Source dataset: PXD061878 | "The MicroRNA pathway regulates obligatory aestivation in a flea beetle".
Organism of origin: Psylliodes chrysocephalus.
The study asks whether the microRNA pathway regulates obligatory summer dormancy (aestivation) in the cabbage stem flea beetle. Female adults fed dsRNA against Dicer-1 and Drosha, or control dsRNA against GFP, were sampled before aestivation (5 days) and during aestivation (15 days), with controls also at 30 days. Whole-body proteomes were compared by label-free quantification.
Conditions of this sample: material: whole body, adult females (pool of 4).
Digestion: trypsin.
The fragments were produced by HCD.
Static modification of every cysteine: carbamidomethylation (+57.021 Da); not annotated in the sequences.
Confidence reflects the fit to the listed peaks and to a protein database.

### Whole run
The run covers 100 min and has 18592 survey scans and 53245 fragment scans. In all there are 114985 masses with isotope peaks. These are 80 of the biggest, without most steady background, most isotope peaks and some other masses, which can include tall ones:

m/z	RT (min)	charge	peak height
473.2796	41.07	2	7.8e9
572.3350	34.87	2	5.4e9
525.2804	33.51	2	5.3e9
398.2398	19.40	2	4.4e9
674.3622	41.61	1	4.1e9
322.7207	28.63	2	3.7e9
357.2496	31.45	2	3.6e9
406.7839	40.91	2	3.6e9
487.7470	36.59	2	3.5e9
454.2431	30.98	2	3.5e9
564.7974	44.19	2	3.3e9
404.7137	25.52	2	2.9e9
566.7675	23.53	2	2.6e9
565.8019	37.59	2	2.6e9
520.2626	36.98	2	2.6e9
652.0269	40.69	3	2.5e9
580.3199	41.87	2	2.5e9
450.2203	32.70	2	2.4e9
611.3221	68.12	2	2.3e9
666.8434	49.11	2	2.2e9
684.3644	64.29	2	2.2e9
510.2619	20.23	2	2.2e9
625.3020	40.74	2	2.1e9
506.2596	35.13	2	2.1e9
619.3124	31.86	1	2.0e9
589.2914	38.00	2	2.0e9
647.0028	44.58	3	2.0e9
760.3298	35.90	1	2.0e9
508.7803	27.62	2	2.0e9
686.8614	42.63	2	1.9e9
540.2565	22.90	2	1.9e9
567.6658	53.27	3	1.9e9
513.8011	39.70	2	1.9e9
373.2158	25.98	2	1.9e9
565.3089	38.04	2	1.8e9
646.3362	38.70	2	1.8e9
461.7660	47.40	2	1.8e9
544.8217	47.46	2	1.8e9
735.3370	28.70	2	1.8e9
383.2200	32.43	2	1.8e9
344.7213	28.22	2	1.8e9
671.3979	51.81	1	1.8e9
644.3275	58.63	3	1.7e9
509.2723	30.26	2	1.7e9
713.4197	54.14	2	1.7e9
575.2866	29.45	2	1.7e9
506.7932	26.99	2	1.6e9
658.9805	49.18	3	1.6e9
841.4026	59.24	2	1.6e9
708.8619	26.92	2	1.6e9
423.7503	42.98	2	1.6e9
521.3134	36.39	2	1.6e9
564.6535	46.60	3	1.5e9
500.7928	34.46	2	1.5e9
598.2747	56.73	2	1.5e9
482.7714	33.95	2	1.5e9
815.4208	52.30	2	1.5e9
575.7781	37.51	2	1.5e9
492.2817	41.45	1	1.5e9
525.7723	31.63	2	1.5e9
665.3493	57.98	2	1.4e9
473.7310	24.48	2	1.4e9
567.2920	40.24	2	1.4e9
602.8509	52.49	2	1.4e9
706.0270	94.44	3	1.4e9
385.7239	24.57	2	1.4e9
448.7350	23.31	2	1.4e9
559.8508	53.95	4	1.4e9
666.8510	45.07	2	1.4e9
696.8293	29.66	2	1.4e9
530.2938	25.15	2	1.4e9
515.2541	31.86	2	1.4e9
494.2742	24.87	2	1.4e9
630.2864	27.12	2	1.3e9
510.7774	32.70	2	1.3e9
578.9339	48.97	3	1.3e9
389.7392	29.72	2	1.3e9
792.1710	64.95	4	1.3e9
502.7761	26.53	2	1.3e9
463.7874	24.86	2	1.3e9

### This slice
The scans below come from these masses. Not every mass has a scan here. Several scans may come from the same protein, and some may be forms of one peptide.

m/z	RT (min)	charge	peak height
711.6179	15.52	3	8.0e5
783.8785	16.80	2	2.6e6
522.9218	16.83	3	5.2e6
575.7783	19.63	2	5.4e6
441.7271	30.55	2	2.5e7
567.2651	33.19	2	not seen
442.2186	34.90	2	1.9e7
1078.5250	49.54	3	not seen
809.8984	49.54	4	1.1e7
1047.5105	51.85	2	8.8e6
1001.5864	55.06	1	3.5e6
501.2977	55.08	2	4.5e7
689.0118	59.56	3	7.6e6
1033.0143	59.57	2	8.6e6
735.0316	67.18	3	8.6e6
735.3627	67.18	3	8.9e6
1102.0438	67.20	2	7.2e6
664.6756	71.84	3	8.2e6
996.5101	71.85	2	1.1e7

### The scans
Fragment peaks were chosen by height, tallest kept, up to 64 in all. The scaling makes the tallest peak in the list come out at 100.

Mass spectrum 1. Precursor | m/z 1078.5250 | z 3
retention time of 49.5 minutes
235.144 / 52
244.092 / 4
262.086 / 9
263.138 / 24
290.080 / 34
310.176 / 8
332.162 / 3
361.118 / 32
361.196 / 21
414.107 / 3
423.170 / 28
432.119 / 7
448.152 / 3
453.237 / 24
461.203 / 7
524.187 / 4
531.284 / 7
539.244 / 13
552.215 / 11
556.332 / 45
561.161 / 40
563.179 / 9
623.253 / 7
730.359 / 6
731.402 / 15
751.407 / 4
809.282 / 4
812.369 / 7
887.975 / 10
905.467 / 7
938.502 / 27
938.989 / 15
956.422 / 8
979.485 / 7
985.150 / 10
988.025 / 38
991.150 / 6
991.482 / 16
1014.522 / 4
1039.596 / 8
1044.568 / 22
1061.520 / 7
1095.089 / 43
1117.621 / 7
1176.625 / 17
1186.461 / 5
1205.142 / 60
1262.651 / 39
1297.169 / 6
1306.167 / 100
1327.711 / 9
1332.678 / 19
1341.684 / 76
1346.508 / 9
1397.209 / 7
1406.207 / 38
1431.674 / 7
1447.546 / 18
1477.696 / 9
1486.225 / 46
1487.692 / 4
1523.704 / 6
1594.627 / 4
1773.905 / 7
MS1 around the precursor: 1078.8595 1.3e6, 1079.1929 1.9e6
Likeliest peptide: YVCEASDGYTIVTSSVNLNVGVPHDQRPR (confidence 99%)
Source protein: Basement membrane-specific heparan sulfate proteoglycan core protein (PSYICH_LOCUS13547, A0A9P0D2X8)
Peak assignments: a2 at 235.144 | internal-DQ at 244.092 | internal-CE-CO at 262.086 | b2 at 263.138 | internal-CE at 290.080 | internal-CEA at 361.118 | b3 at 423.170 | internal-CEAS at 448.152 | y7 2+ at 453.237 | y9 2+ at 531.284 | b4 at 552.215 | y4 at 556.332 | b5 at 623.253 | y13 2+ at 751.407 | y16 2+ at 887.975 | y7 at 905.467 | y17 2+ at 938.502 | y18 2+ at 988.025 | y27 3+ at 991.150 | y27 3+ 13C at 991.482 | y19 2+ at 1044.568 | y20 2+ at 1095.089 | y21 2+ at 1176.625 | y22 2+ at 1205.142 | y23 2+ at 1262.651 | y24-H2O 2+ at 1297.169 | y24 2+ at 1306.167 | y25-H2O 2+ at 1332.678 | y25 2+ at 1341.684 | y26-H2O 2+ at 1397.209 | y26 2+ at 1406.207 | y27-NH3 2+ at 1477.696 | y27 2+ at 1486.225

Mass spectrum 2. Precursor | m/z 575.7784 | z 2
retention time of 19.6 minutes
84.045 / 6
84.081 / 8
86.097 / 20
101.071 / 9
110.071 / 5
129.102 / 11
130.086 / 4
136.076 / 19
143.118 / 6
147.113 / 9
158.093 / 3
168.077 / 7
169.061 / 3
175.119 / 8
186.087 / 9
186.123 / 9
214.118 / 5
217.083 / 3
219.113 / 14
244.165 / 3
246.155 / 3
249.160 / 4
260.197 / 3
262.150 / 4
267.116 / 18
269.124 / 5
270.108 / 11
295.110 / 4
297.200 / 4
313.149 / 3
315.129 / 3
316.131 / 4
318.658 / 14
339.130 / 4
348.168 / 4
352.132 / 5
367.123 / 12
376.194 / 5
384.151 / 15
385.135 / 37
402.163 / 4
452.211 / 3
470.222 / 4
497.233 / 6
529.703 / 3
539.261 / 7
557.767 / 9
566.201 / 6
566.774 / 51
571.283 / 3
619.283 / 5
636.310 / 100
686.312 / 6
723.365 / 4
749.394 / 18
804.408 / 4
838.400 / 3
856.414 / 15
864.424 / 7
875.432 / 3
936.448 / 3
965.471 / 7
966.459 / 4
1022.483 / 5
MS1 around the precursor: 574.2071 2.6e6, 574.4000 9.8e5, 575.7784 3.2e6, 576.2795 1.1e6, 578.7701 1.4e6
Likeliest peptide: QGTDLPYNSR (confidence 99%)
Source protein: Basement membrane-specific heparan sulfate proteoglycan core protein (PSYICH_LOCUS13547, A0A9P0D2X8)
Peak assignments: imm. Q-NH3 at 84.045 | imm. L/I at 86.097 | a1 at 101.071 | imm. Y at 136.076 | a2 at 158.093 | b2-H2O at 168.077 | b2-NH3 at 169.061 | y1 at 175.119 | b2 at 186.087 | internal-TD at 217.083 | y2 at 262.150 | b3-H2O at 269.124 | b3-NH3 at 270.108 | y5 2+ at 318.658 | y3 at 376.194 | b4-H2O at 384.151 | b4-NH3 at 385.135 | b4 at 402.163 | b5-H2O at 497.233 | y4 at 539.261 | precursor-H2O 2+ at 566.774 | y5-NH3 at 619.283 | y5 at 636.310 | y6 at 749.394 | y7 at 864.424 | y8 at 965.471 | y9 at 1022.483

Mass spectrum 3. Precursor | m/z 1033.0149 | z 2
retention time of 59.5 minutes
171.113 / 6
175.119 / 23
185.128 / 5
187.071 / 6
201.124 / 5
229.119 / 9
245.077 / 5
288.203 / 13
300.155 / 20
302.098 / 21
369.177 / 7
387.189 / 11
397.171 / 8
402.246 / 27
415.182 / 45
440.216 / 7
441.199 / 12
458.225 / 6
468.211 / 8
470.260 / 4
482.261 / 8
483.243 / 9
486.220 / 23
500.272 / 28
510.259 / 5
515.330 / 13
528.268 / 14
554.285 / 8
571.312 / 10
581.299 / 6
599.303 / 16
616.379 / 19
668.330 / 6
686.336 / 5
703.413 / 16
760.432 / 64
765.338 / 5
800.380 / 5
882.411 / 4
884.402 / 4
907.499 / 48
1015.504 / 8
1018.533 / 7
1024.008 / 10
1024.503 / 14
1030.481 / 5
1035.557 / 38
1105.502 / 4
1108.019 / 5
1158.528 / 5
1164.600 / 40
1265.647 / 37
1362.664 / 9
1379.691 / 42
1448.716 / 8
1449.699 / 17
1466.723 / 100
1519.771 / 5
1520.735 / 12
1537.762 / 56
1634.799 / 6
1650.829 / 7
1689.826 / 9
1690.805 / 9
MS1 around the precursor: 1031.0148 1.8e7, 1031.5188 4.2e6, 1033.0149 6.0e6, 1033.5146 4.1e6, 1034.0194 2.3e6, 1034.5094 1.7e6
Likeliest peptide: LGEDLASNTEQFGSTLNIR (confidence 99%)
Source protein: Basement membrane-specific heparan sulfate proteoglycan core protein (PSYICH_LOCUS13547, A0A9P0D2X8)
Peak assignments: b2 at 171.113 | y1 at 175.119 | internal-LA at 185.128 | internal-GE at 187.071 | internal-DL-CO at 201.124 | internal-DL at 229.119 | internal-ED at 245.077 | y2 at 288.203 | b3 at 300.155 | internal-GED at 302.098 | a4 at 387.189 | b4-H2O at 397.171 | y3 at 402.246 | b4 at 415.182 | a5 at 500.272 | b5-H2O at 510.259 | y4 at 515.330 | b5 at 528.268 | a6 at 571.312 | b6-H2O at 581.299 | b6 at 599.303 | y5 at 616.379 | b7-H2O at 668.330 | b7 at 686.336 | y6 at 703.413 | y7 at 760.432 | b8 at 800.380 | b9-NH3 at 884.402 | y8 at 907.499 | y9-NH3 at 1018.533 | precursor-H2O 2+ at 1024.008 | precursor-NH3 2+ at 1024.503 | y9 at 1035.557 | b11 at 1158.528 | y10 at 1164.600 | y11 at 1265.647 | y12-NH3 at 1362.664 | y12 at 1379.691 | y13-H2O at 1448.716 | y13-NH3 at 1449.699 | y13 at 1466.723 | y14-NH3 at 1520.735 | y14 at 1537.762

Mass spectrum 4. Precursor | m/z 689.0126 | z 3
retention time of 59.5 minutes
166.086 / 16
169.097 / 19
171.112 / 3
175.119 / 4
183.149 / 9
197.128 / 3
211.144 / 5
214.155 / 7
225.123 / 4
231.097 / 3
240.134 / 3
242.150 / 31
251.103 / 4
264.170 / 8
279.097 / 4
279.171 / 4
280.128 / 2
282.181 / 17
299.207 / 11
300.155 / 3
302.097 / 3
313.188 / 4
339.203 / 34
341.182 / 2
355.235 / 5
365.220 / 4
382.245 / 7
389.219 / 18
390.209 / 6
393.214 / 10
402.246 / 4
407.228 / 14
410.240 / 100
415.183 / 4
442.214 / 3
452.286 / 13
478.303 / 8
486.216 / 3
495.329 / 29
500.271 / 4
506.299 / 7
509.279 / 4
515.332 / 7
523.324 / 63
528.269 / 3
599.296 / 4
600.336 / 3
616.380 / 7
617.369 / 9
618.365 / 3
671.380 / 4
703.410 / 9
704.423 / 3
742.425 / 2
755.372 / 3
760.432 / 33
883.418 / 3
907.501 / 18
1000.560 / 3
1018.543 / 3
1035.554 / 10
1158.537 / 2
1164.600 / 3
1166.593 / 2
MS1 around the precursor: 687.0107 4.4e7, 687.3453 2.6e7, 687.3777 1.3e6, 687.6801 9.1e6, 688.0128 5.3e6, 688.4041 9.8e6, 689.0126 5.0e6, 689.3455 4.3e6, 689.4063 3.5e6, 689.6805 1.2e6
The same neutral mass as scan 3, at another charge and at about the same time. The peaks in common include that scan's y3, y4, y5, y6, y7, y8, y9 and y10.
Likeliest peptide: LGEDLASNTEQFGSTLNIR (confidence 99%)
Source protein: Basement membrane-specific heparan sulfate proteoglycan core protein (PSYICH_LOCUS13547, A0A9P0D2X8)
Peak assignments: b2 at 171.112 | y1 at 175.119 | b3 at 300.155 | y3 at 402.246 | b4 at 415.183 | a5 at 500.271 | y9-H2O 2+ at 509.279 | y4 at 515.332 | b5 at 528.269 | b6 at 599.296 | y5 at 616.380 | y6 at 703.410 | y7-H2O at 742.425 | y7 at 760.432 | b9-H2O at 883.418 | y8 at 907.501 | y9-NH3 at 1018.543 | y9 at 1035.554 | b11 at 1158.537 | y10 at 1164.600

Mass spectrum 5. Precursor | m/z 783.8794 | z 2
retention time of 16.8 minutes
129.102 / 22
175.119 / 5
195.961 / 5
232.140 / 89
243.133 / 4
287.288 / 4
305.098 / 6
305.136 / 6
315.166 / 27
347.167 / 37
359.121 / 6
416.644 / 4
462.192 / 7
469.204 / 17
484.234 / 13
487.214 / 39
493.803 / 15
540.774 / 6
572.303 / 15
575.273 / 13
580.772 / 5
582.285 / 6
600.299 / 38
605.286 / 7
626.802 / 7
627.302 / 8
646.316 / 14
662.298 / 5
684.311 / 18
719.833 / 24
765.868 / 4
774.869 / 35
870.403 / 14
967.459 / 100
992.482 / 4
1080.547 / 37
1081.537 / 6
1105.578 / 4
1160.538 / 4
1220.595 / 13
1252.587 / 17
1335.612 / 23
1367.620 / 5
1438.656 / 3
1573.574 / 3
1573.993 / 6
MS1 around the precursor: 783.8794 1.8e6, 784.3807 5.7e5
Likeliest peptide: KADGDLPSHAIDDGR (confidence 99%)
Source protein: Basement membrane-specific heparan sulfate proteoglycan core protein (PSYICH_LOCUS13547, A0A9P0D2X8)
Peak assignments: y1 at 175.119 | y2 at 232.140 | b3 at 315.166 | y3 at 347.167 | internal-ADGD at 359.121 | y4 at 462.192 | b5-H2O at 469.204 | y9 2+ at 484.234 | b5 at 487.214 | y10 2+ at 540.774 | a6 at 572.303 | y5 at 575.273 | b6-H2O at 582.285 | b6 at 600.299 | y12 2+ at 626.802 | y12 2+ 13C at 627.302 | y6 at 646.316 | y13 2+ at 684.311 | y14 2+ at 719.833 | precursor-H2O 2+ at 774.869 | y8 at 870.403 | y9 at 967.459 | b10 at 992.482 | y10 at 1080.547 | b12 at 1220.595 | y12 at 1252.587 | b13 at 1335.612 | y13 at 1367.620 | y14 at 1438.656

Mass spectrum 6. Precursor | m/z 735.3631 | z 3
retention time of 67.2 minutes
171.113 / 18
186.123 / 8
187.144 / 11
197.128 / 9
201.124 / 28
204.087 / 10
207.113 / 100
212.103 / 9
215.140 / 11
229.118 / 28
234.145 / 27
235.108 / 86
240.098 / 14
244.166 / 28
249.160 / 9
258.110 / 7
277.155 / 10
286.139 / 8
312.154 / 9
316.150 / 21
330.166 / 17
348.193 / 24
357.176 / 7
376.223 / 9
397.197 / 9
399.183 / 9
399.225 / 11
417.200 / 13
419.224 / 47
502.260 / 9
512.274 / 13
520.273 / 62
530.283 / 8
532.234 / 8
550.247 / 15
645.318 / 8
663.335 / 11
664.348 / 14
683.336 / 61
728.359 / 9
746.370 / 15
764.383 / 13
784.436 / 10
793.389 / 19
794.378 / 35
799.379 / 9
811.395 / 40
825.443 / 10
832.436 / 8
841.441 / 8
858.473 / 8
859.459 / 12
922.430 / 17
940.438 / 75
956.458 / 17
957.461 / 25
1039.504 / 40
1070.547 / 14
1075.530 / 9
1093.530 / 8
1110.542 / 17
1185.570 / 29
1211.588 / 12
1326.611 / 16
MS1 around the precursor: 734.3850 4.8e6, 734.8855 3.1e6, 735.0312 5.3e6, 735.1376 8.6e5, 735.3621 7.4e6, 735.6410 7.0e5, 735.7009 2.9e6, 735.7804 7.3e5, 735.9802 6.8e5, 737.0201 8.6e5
Likeliest peptide: AYLSDITLDTAVEQYTGQSK via the M+1 peak (confidence 99%)
Source protein: Basement membrane-specific heparan sulfate proteoglycan core protein (PSYICH_LOCUS13547, A0A9P0D2X8)
Peak assignments: internal-AV at 171.113 | internal-IT-CO at 187.144 | internal-IT-H2O at 197.128 | internal-LS at 201.124 | a2 at 207.113 | internal-IT at 215.140 | internal-DI at 229.118 | y2 at 234.145 | b2 at 235.108 | internal-EQ-H2O at 240.098 | internal-YL-CO at 249.160 | internal-EQ at 258.110 | internal-YL at 277.155 | internal-DIT-H2O at 312.154 | internal-LSD at 316.150 | internal-DIT at 330.166 | b3 at 348.193 | internal-VEQ at 357.176 | y7-H2O 2+ at 397.197 | internal-SDIT at 417.200 | y4 at 419.224 | y5-H2O at 502.260 | y5 at 520.273 | b5 at 550.247 | b6 at 663.335 | y6 at 683.336 | b7-H2O at 746.370 | b7 at 764.383 | y7-H2O at 793.389 | y7 at 811.395 | b8-H2O at 859.459 | y8-H2O at 922.430 | y8 at 940.438 | y9 at 1039.504 | b10-H2O at 1075.530 | y10 at 1110.542 | y11 at 1211.588 | y12 at 1326.611

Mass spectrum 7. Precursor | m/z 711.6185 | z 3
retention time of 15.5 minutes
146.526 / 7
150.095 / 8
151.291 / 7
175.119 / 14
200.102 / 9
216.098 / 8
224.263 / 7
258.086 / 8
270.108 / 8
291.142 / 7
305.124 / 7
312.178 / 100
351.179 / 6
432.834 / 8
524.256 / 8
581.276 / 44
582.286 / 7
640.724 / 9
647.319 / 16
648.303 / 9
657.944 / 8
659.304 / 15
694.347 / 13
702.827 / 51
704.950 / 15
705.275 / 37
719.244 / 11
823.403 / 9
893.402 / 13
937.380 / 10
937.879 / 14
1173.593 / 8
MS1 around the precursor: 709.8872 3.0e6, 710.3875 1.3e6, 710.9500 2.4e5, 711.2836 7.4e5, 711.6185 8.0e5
Likeliest peptide: CPCNDREESCELGPDHR via the M+2 peak (confidence 90%)
Source protein: Basement membrane-specific heparan sulfate proteoglycan core protein (PSYICH_LOCUS13547, A0A9P0D2X8)
Peak assignments: y1 at 175.119 | internal-GPD at 270.108 | y5 2+ at 291.142 | y2 at 312.178 | y4 at 524.256 | y5 at 581.276 | precursor-H2O 3+ at 704.950 | precursor-NH3 3+ at 705.275 | b11 2+ at 719.244 | y7 at 823.403 | y15 2+ at 937.380 | y15 2+ 13C at 937.879

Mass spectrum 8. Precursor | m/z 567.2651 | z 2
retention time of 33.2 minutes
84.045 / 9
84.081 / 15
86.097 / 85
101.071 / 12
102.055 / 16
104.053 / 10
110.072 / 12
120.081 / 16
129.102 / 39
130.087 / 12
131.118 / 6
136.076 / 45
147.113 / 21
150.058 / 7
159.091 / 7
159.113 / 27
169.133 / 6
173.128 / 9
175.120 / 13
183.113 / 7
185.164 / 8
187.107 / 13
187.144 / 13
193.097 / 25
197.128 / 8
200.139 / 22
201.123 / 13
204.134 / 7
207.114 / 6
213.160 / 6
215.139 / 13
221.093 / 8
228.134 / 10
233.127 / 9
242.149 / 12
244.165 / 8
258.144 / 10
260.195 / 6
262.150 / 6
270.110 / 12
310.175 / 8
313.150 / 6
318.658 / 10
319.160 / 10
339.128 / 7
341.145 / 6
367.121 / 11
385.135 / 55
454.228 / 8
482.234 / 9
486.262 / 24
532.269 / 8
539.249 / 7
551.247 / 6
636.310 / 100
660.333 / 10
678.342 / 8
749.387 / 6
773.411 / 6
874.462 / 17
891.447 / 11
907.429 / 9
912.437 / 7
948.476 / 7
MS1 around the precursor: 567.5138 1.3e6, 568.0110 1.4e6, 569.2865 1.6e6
Relative to scan 2, the neutral mass is about 17.03 Da lighter. Shared peaks include scan 2's y1, y2, y4, y5, y5 2+ and y6. Shifted by that mass: that scan's b4 to 385.135.
Likeliest peptide: [Gln->pyro-Glu]-QGTDLPYNSR (confidence 98%)
Source protein: Basement membrane-specific heparan sulfate proteoglycan core protein (PSYICH_LOCUS13547, A0A9P0D2X8)
Peak assignments: a1 at 84.045 | imm. L/I at 86.097 | imm. Q at 101.071 | imm. Y at 136.076 | y1 at 175.120 | y2 at 262.150 | b3 at 270.110 | y5 2+ at 318.658 | b4-H2O at 367.121 | b4 at 385.135 | y4 at 539.249 | y5 at 636.310 | y6 at 749.387

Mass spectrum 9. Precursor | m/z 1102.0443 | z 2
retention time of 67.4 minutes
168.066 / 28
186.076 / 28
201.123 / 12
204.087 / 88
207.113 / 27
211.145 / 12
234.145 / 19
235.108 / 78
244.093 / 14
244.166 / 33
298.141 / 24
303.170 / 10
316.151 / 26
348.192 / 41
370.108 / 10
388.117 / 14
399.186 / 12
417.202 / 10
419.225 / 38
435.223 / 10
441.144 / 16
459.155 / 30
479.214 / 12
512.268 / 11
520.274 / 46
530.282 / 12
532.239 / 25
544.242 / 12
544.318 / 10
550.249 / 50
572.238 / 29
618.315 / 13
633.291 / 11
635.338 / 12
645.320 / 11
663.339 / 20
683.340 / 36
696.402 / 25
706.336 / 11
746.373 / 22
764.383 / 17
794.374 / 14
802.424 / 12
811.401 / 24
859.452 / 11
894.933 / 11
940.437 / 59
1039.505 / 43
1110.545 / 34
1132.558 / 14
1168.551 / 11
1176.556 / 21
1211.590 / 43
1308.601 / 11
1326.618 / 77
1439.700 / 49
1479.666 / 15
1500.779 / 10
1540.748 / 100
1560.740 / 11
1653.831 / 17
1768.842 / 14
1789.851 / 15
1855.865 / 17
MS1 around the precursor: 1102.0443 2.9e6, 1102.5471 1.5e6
Likeliest peptide: AYLSDITLDTAVEQYTGQSK (confidence 99%)
Source protein: Basement membrane-specific heparan sulfate proteoglycan core protein (PSYICH_LOCUS13547, A0A9P0D2X8)
Peak assignments: internal-LS at 201.123 | a2 at 207.113 | y2 at 234.145 | b2 at 235.108 | internal-LSD-H2O at 298.141 | internal-LSD at 316.151 | b3 at 348.192 | y4 at 419.225 | b4 at 435.223 | internal-YLSD at 479.214 | y5 at 520.274 | b5-H2O at 532.239 | b5 at 550.249 | a6 at 635.338 | b6-H2O at 645.320 | b6 at 663.339 | y6 at 683.340 | b7-H2O at 746.373 | b7 at 764.383 | y7-NH3 at 794.374 | y7 at 811.401 | b8-H2O at 859.452 | y8 at 940.437 | y9 at 1039.505 | y10 at 1110.545 | y11 at 1211.590 | y12-H2O at 1308.601 | y12 at 1326.618 | y13 at 1439.700 | y14 at 1540.748 | y15 at 1653.831

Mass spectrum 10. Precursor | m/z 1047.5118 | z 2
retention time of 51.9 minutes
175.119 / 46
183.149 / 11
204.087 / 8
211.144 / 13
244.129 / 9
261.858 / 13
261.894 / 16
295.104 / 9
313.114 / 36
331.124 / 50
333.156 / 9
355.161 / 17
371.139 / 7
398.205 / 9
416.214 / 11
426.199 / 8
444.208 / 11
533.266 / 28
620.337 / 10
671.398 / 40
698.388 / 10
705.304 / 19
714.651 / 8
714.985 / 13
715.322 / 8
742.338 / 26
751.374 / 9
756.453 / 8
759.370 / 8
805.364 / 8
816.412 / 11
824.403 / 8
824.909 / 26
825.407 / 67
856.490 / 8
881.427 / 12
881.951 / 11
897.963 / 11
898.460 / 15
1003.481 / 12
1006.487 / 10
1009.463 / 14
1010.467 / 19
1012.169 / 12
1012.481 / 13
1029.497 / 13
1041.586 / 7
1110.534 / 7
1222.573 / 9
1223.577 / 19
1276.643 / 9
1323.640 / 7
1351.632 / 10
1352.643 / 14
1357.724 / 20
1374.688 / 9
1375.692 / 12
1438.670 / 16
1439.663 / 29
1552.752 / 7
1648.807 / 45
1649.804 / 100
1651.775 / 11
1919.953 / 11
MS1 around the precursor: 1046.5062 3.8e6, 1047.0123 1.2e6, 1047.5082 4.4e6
Likeliest peptide: ESNLPLSQ[Deamidated]NVEEMSGSTLR via the M+2 peak (confidence 75%); ESNLPLSQNVEEMSGSTLR via the M+3 peak (confidence 5%); ESNLPLSQN[Deamidated]VEEMSGSTLR via the M+2 peak (confidence 5%)
A deamidated peptide is hard to tell from a heavier isotope of the unmodified one.
Source protein: Basement membrane-specific heparan sulfate proteoglycan core protein (PSYICH_LOCUS13547, A0A9P0D2X8)
Peak assignments, taking the likeliest candidate: y1 at 175.119 | b3-H2O at 313.114 | b3 at 331.124 | a4 at 416.214 | b4-H2O at 426.199 | b4 at 444.208 | y6 at 620.337 | y7 at 751.374 | y15 2+ at 824.909 | y15 2+ 13C at 825.407 | y16 2+ at 881.427 | y9 at 1009.463 | y9 13C at 1010.467 | y11 at 1222.573 | y11 13C at 1223.577 | y12 at 1351.632 | y12 13C at 1352.643 | y13 at 1438.670 | y13 13C at 1439.663 | y15 at 1648.807 | y15 13C at 1649.804

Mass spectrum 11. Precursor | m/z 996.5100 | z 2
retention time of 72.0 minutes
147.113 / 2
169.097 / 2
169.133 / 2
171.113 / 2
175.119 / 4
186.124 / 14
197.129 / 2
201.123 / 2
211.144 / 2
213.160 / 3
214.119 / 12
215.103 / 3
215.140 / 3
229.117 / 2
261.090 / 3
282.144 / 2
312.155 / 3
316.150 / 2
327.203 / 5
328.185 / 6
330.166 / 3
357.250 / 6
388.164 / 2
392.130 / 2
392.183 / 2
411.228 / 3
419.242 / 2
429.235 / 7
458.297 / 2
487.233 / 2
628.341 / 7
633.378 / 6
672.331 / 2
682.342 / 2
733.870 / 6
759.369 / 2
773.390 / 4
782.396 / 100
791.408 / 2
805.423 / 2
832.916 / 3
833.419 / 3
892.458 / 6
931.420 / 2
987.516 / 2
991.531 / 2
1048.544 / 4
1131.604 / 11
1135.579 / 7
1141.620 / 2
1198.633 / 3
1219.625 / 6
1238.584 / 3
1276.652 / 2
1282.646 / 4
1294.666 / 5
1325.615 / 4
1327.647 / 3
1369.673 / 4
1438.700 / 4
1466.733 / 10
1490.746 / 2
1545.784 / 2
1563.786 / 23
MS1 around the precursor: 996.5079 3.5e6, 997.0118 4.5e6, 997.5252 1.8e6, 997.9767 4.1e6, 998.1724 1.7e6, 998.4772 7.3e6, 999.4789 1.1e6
Likeliest peptide: VDITPPSFSGVSGDTIMLR (confidence 99%)
Source protein: Basement membrane-specific heparan sulfate proteoglycan core protein (PSYICH_LOCUS13547, A0A9P0D2X8)
Peak assignments: y1 at 175.119 | internal-IT-H2O at 197.129 | internal-DI-CO at 201.123 | b2 at 215.103 | internal-IT at 215.140 | internal-DI at 229.117 | internal-PPS at 282.144 | internal-DIT-H2O at 312.155 | b3 at 328.185 | internal-DIT at 330.166 | b4-H2O at 411.228 | y3 at 419.242 | b4 at 429.235 | y5 at 633.378 | y14 2+ at 733.870 | y15-H2O 2+ at 773.390 | y15 2+ at 782.396 | y7 at 805.423 | y16 2+ at 832.916 | y16 2+ 13C at 833.419 | y8 at 892.458 | y9 at 991.531 | y10 at 1048.544 | y11 at 1135.579 | y12 at 1282.646 | y13 at 1369.673 | y14 at 1466.733 | y15-H2O at 1545.784 | y15 at 1563.786

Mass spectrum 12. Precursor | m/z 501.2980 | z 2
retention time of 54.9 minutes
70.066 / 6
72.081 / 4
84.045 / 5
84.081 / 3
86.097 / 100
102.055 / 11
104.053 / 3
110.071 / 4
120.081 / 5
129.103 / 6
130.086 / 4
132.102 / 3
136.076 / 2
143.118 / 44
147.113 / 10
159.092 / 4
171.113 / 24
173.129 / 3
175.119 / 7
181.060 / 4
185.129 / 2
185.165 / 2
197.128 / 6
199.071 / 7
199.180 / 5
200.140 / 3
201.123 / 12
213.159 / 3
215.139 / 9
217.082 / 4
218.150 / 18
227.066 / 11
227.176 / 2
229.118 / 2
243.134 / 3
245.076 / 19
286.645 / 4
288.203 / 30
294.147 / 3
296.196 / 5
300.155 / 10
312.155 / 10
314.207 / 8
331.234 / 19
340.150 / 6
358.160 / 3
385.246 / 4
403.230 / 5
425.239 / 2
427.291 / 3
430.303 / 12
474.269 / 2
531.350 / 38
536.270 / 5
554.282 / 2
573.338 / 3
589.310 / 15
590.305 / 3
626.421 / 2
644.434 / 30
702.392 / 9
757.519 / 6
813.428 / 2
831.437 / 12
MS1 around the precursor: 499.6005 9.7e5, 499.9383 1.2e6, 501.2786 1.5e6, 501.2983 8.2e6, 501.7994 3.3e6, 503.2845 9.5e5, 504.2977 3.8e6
Likeliest peptide: EDILTVLAK (confidence 99%)
Source protein: Basement membrane-specific heparan sulfate proteoglycan core protein (PSYICH_LOCUS13547, A0A9P0D2X8)
Peak assignments: imm. V at 72.081 | imm. E-H2O at 84.045 | imm. K-NH3 at 84.081 | imm. L/I at 86.097 | a1 at 102.055 | y1-H2O at 129.103 | y1-NH3 at 130.086 | y1 at 147.113 | internal-LA at 185.129 | internal-VL-CO at 185.165 | internal-LT-H2O at 197.128 | internal-IL-CO at 199.180 | y2-H2O at 200.140 | y2-NH3 at 201.123 | internal-VL at 213.159 | internal-LT at 215.139 | a2 at 217.082 | y2 at 218.150 | b2-H2O at 227.066 | internal-IL at 227.176 | internal-DI at 229.118 | b2 at 245.076 | y3-NH3 at 314.207 | y3 at 331.234 | b3-H2O at 340.150 | b3 at 358.160 | internal-TVLA at 385.246 | internal-ILTV at 427.291 | y4 at 430.303 | y5 at 531.350 | b5-H2O at 554.282 | y6-H2O at 626.421 | y6 at 644.434 | y7 at 757.519
Apparently also in the isolation window: GIEIWDIR [z=2] - b2 at 171.113 | y1 at 175.119 | y2 at 288.203 | b3 at 300.155 | y3 at 403.230 | y4 at 589.310 | y5 at 702.392 | y6 at 831.437

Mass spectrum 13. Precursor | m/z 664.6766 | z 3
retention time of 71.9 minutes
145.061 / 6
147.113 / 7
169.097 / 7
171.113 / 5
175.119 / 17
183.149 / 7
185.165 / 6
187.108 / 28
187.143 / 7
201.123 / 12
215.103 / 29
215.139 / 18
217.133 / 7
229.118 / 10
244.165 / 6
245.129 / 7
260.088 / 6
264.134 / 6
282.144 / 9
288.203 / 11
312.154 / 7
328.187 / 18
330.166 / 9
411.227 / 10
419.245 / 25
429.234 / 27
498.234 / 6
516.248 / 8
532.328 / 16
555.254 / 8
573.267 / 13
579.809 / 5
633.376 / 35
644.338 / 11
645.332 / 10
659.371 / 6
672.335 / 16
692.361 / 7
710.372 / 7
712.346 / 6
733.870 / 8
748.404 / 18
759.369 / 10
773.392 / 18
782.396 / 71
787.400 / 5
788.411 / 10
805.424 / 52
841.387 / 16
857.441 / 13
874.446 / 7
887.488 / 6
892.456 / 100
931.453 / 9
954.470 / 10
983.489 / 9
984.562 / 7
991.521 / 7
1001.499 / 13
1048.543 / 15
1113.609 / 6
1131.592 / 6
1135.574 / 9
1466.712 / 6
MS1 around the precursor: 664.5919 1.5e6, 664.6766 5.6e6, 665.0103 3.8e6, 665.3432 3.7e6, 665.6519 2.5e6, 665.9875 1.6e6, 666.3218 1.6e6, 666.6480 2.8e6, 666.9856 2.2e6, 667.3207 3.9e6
The same neutral mass as scan 11, at another charge and at about the same time. Recurring here: that scan's y5, y7, y8, y9, y10, y11, y14 2+ and y15 2+.
Likeliest peptide: VDITPPSFSGVSGDTIMLR (confidence 99%)
Source protein: Basement membrane-specific heparan sulfate proteoglycan core protein (PSYICH_LOCUS13547, A0A9P0D2X8)
Peak assignments: internal-SG at 145.061 | y1 at 175.119 | a2 at 187.108 | internal-IT-CO at 187.143 | internal-DI-CO at 201.123 | b2 at 215.103 | internal-IT at 215.139 | internal-DI at 229.118 | internal-SGD at 260.088 | internal-PPS-H2O at 264.134 | internal-PPS at 282.144 | y2 at 288.203 | internal-DIT-H2O at 312.154 | b3 at 328.187 | internal-DIT at 330.166 | b4-H2O at 411.227 | y3 at 419.245 | b4 at 429.234 | internal-PPSFS at 516.248 | y4 at 532.328 | internal-PPSFSG at 573.267 | y5 at 633.376 | b7-H2O at 692.361 | b7 at 710.372 | y14 2+ at 733.870 | y6 at 748.404 | y15-H2O 2+ at 773.392 | y15 2+ at 782.396 | y7 at 805.424 | b8 at 857.441 | y8-H2O at 874.446 | y8 at 892.456 | b10-H2O at 983.489 | y9 at 991.521 | b10 at 1001.499 | y10 at 1048.543 | y11 at 1135.574

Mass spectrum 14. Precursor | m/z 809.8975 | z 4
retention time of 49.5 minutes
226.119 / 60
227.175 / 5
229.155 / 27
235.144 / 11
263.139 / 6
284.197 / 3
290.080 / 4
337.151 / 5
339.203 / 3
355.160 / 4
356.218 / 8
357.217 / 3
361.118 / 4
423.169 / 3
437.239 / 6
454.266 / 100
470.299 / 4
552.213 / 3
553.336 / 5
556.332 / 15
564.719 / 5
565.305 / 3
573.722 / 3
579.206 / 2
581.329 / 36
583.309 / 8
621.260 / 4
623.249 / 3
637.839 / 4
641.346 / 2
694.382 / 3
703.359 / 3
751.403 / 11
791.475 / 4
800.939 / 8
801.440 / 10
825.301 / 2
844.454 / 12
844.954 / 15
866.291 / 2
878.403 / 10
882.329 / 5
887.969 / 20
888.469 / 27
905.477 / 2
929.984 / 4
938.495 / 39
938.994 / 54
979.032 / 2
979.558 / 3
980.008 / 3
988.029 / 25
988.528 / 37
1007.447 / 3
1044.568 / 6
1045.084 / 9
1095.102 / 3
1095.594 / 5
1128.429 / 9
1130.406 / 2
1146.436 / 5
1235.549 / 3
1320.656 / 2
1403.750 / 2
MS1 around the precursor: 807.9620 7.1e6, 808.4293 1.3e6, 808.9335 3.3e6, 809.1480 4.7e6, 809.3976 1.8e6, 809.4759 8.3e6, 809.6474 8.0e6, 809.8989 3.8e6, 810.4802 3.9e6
Likeliest peptide: YVCEASDGYTIVTSSVNLNVGVPHDQRPR via the M+3 peak (confidence 99%)
Source protein: Basement membrane-specific heparan sulfate proteoglycan core protein (PSYICH_LOCUS13547, A0A9P0D2X8)
Peak assignments: a2 at 235.144 | b2 at 263.139 | internal-CEA at 361.118 | b3 at 423.169 | b4 at 552.213 | y4 at 556.332 | b5 at 623.249 | y11 2+ at 637.839 | y12 2+ at 694.382 | y13 2+ at 751.403 | y14 2+ at 800.939 | y14 2+ 13C at 801.440 | b7 at 825.301 | y15 2+ at 844.454 | y15 2+ 13C at 844.954 | b8 at 882.329 | y16 2+ at 887.969 | y16 2+ 13C at 888.469 | y7 at 905.477 | y17-NH3 2+ at 929.984 | y17 2+ at 938.495 | y17 2+ 13C at 938.994 | y18 2+ at 988.029 | y18 2+ 13C at 988.528 | y19 2+ at 1044.568 | y20 2+ at 1095.102 | y20 2+ 13C at 1095.594 | b10-H2O at 1128.429 | b10 at 1146.436

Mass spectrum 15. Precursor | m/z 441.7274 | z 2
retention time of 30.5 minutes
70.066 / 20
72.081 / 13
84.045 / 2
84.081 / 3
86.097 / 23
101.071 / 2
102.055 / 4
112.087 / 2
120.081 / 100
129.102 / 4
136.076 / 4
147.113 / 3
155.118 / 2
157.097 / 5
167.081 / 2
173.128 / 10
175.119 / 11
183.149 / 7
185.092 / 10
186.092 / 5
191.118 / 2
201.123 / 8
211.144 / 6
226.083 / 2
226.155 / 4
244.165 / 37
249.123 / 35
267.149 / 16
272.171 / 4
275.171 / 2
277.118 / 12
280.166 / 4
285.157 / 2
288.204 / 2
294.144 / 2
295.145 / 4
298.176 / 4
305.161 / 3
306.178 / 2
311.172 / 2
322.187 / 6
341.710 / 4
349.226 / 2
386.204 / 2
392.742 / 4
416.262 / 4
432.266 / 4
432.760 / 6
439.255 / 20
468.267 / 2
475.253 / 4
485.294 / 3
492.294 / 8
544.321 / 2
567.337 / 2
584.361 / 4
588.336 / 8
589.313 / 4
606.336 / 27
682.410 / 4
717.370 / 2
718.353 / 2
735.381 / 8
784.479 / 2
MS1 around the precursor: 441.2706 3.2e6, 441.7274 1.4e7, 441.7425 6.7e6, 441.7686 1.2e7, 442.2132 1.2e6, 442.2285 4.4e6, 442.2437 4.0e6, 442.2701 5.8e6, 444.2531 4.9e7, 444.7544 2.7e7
Likeliest peptide: FENGIFR (confidence 98%)
Source protein: Basement membrane-specific heparan sulfate proteoglycan core protein (PSYICH_LOCUS13547, A0A9P0D2X8)
Peak assignments: imm. E-H2O at 84.045 | imm. L/I at 86.097 | imm. E at 102.055 | imm. R-NH3 at 112.087 | imm. F at 120.081 | y1 at 175.119 | a2 at 249.123 | b2 at 277.118 | internal-NGI at 285.157 | y2-NH3 at 305.161 | y2 at 322.187 | y4 at 492.294 | y5-NH3 at 589.313 | y5 at 606.336 | y6-H2O at 717.370 | y6-NH3 at 718.353 | y6 at 735.381

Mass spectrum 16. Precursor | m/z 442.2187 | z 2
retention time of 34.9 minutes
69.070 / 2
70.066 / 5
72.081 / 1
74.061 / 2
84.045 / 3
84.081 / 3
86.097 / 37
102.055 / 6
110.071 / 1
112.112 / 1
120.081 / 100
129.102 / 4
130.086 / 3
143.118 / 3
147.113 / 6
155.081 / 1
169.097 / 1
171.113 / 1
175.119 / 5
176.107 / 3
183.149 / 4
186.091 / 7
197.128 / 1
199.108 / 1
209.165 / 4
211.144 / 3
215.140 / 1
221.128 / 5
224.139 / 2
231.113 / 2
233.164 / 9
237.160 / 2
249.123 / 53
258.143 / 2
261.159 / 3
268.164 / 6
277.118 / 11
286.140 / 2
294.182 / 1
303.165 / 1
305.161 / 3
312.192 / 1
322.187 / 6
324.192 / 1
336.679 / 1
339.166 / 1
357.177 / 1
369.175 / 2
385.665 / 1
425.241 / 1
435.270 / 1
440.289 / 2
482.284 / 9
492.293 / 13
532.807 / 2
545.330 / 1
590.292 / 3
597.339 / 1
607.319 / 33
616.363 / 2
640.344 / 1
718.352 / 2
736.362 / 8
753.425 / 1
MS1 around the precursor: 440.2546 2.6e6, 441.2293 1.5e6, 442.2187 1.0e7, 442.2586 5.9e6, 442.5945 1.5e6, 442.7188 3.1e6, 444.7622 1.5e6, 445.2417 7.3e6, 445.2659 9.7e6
Compared with scan 15, this peptide measures about 0.98 Da heavier. Shared peaks include scan 15's b2, y1, y2 and y4. Moved by the same mass: scan 15's y5 to 607.319, y6 to 736.362.
Likeliest peptide: FEN[Deamidated]GIFR (confidence 99%)
Source protein: Basement membrane-specific heparan sulfate proteoglycan core protein (PSYICH_LOCUS13547, A0A9P0D2X8)
Peak assignments: imm. E-H2O at 84.045 | imm. L/I at 86.097 | imm. E at 102.055 | imm. F at 120.081 | internal-GI-CO at 143.118 | internal-GI at 171.113 | y1 at 175.119 | internal-IF-CO at 233.164 | a2 at 249.123 | internal-IF at 261.159 | b2 at 277.118 | internal-N[Deamidated]GI at 286.140 | y2-NH3 at 305.161 | y2 at 322.187 | y3 at 435.270 | y4 at 492.293 | y5-NH3 at 590.292 | y5 at 607.319 | y6-H2O at 718.352 | y6 at 736.362

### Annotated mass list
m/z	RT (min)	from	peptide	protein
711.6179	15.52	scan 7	CPCNDREESCELGPDHR via the M+2 peak	Basement membrane-specific heparan sulfate proteoglycan core protein (A0A9P0D2X8)
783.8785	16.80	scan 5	KADGDLPSHAIDDGR	Basement membrane-specific heparan sulfate proteoglycan core protein (A0A9P0D2X8)
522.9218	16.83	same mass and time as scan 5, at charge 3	KADGDLPSHAIDDGR	Basement membrane-specific heparan sulfate proteoglycan core protein (A0A9P0D2X8)
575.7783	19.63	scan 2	QGTDLPYNSR	Basement membrane-specific heparan sulfate proteoglycan core protein (A0A9P0D2X8)
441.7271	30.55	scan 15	FENGIFR	Basement membrane-specific heparan sulfate proteoglycan core protein (A0A9P0D2X8)
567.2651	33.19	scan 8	[Gln->pyro-Glu]-QGTDLPYNSR	Basement membrane-specific heparan sulfate proteoglycan core protein (A0A9P0D2X8)
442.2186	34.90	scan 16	FEN[Deamidated]GIFR	Basement membrane-specific heparan sulfate proteoglycan core protein (A0A9P0D2X8)
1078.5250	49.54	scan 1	YVCEASDGYTIVTSSVNLNVGVPHDQRPR	Basement membrane-specific heparan sulfate proteoglycan core protein (A0A9P0D2X8)
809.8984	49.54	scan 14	YVCEASDGYTIVTSSVNLNVGVPHDQRPR via the M+3 peak	Basement membrane-specific heparan sulfate proteoglycan core protein (A0A9P0D2X8)
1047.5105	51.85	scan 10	ESNLPLSQ[Deamidated]NVEEMSGSTLR via the M+2 peak (uncertain)	Basement membrane-specific heparan sulfate proteoglycan core protein (A0A9P0D2X8)
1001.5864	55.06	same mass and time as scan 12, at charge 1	EDILTVLAK	Basement membrane-specific heparan sulfate proteoglycan core protein (A0A9P0D2X8)
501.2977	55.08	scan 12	EDILTVLAK	Basement membrane-specific heparan sulfate proteoglycan core protein (A0A9P0D2X8)
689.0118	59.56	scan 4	LGEDLASNTEQFGSTLNIR	Basement membrane-specific heparan sulfate proteoglycan core protein (A0A9P0D2X8)
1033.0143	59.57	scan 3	LGEDLASNTEQFGSTLNIR	Basement membrane-specific heparan sulfate proteoglycan core protein (A0A9P0D2X8)
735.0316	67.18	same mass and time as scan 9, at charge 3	AYLSDITLDTAVEQYTGQSK	Basement membrane-specific heparan sulfate proteoglycan core protein (A0A9P0D2X8)
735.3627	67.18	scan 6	AYLSDITLDTAVEQYTGQSK via the M+1 peak	Basement membrane-specific heparan sulfate proteoglycan core protein (A0A9P0D2X8)
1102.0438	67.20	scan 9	AYLSDITLDTAVEQYTGQSK	Basement membrane-specific heparan sulfate proteoglycan core protein (A0A9P0D2X8)
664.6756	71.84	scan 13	VDITPPSFSGVSGDTIMLR	Basement membrane-specific heparan sulfate proteoglycan core protein (A0A9P0D2X8)
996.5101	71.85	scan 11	VDITPPSFSGVSGDTIMLR	Basement membrane-specific heparan sulfate proteoglycan core protein (A0A9P0D2X8)

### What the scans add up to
- Scans 1, 2, 3, 4, 5, 6, 7, 8, 9, 10, 11, 12, 13, 14, 15 and 16: 10 peptides of Basement membrane-specific heparan sulfate proteoglycan core protein (PSYICH_LOCUS13547, A0A9P0D2X8). These scans cover residues 2321-2329, 2346-2365, 2408-2424, 2502-2516, 2532-2560, 2606-2612, 2654-2672, 2687-2696, 2780-2798 and 2871-2889 of its 4245 residues.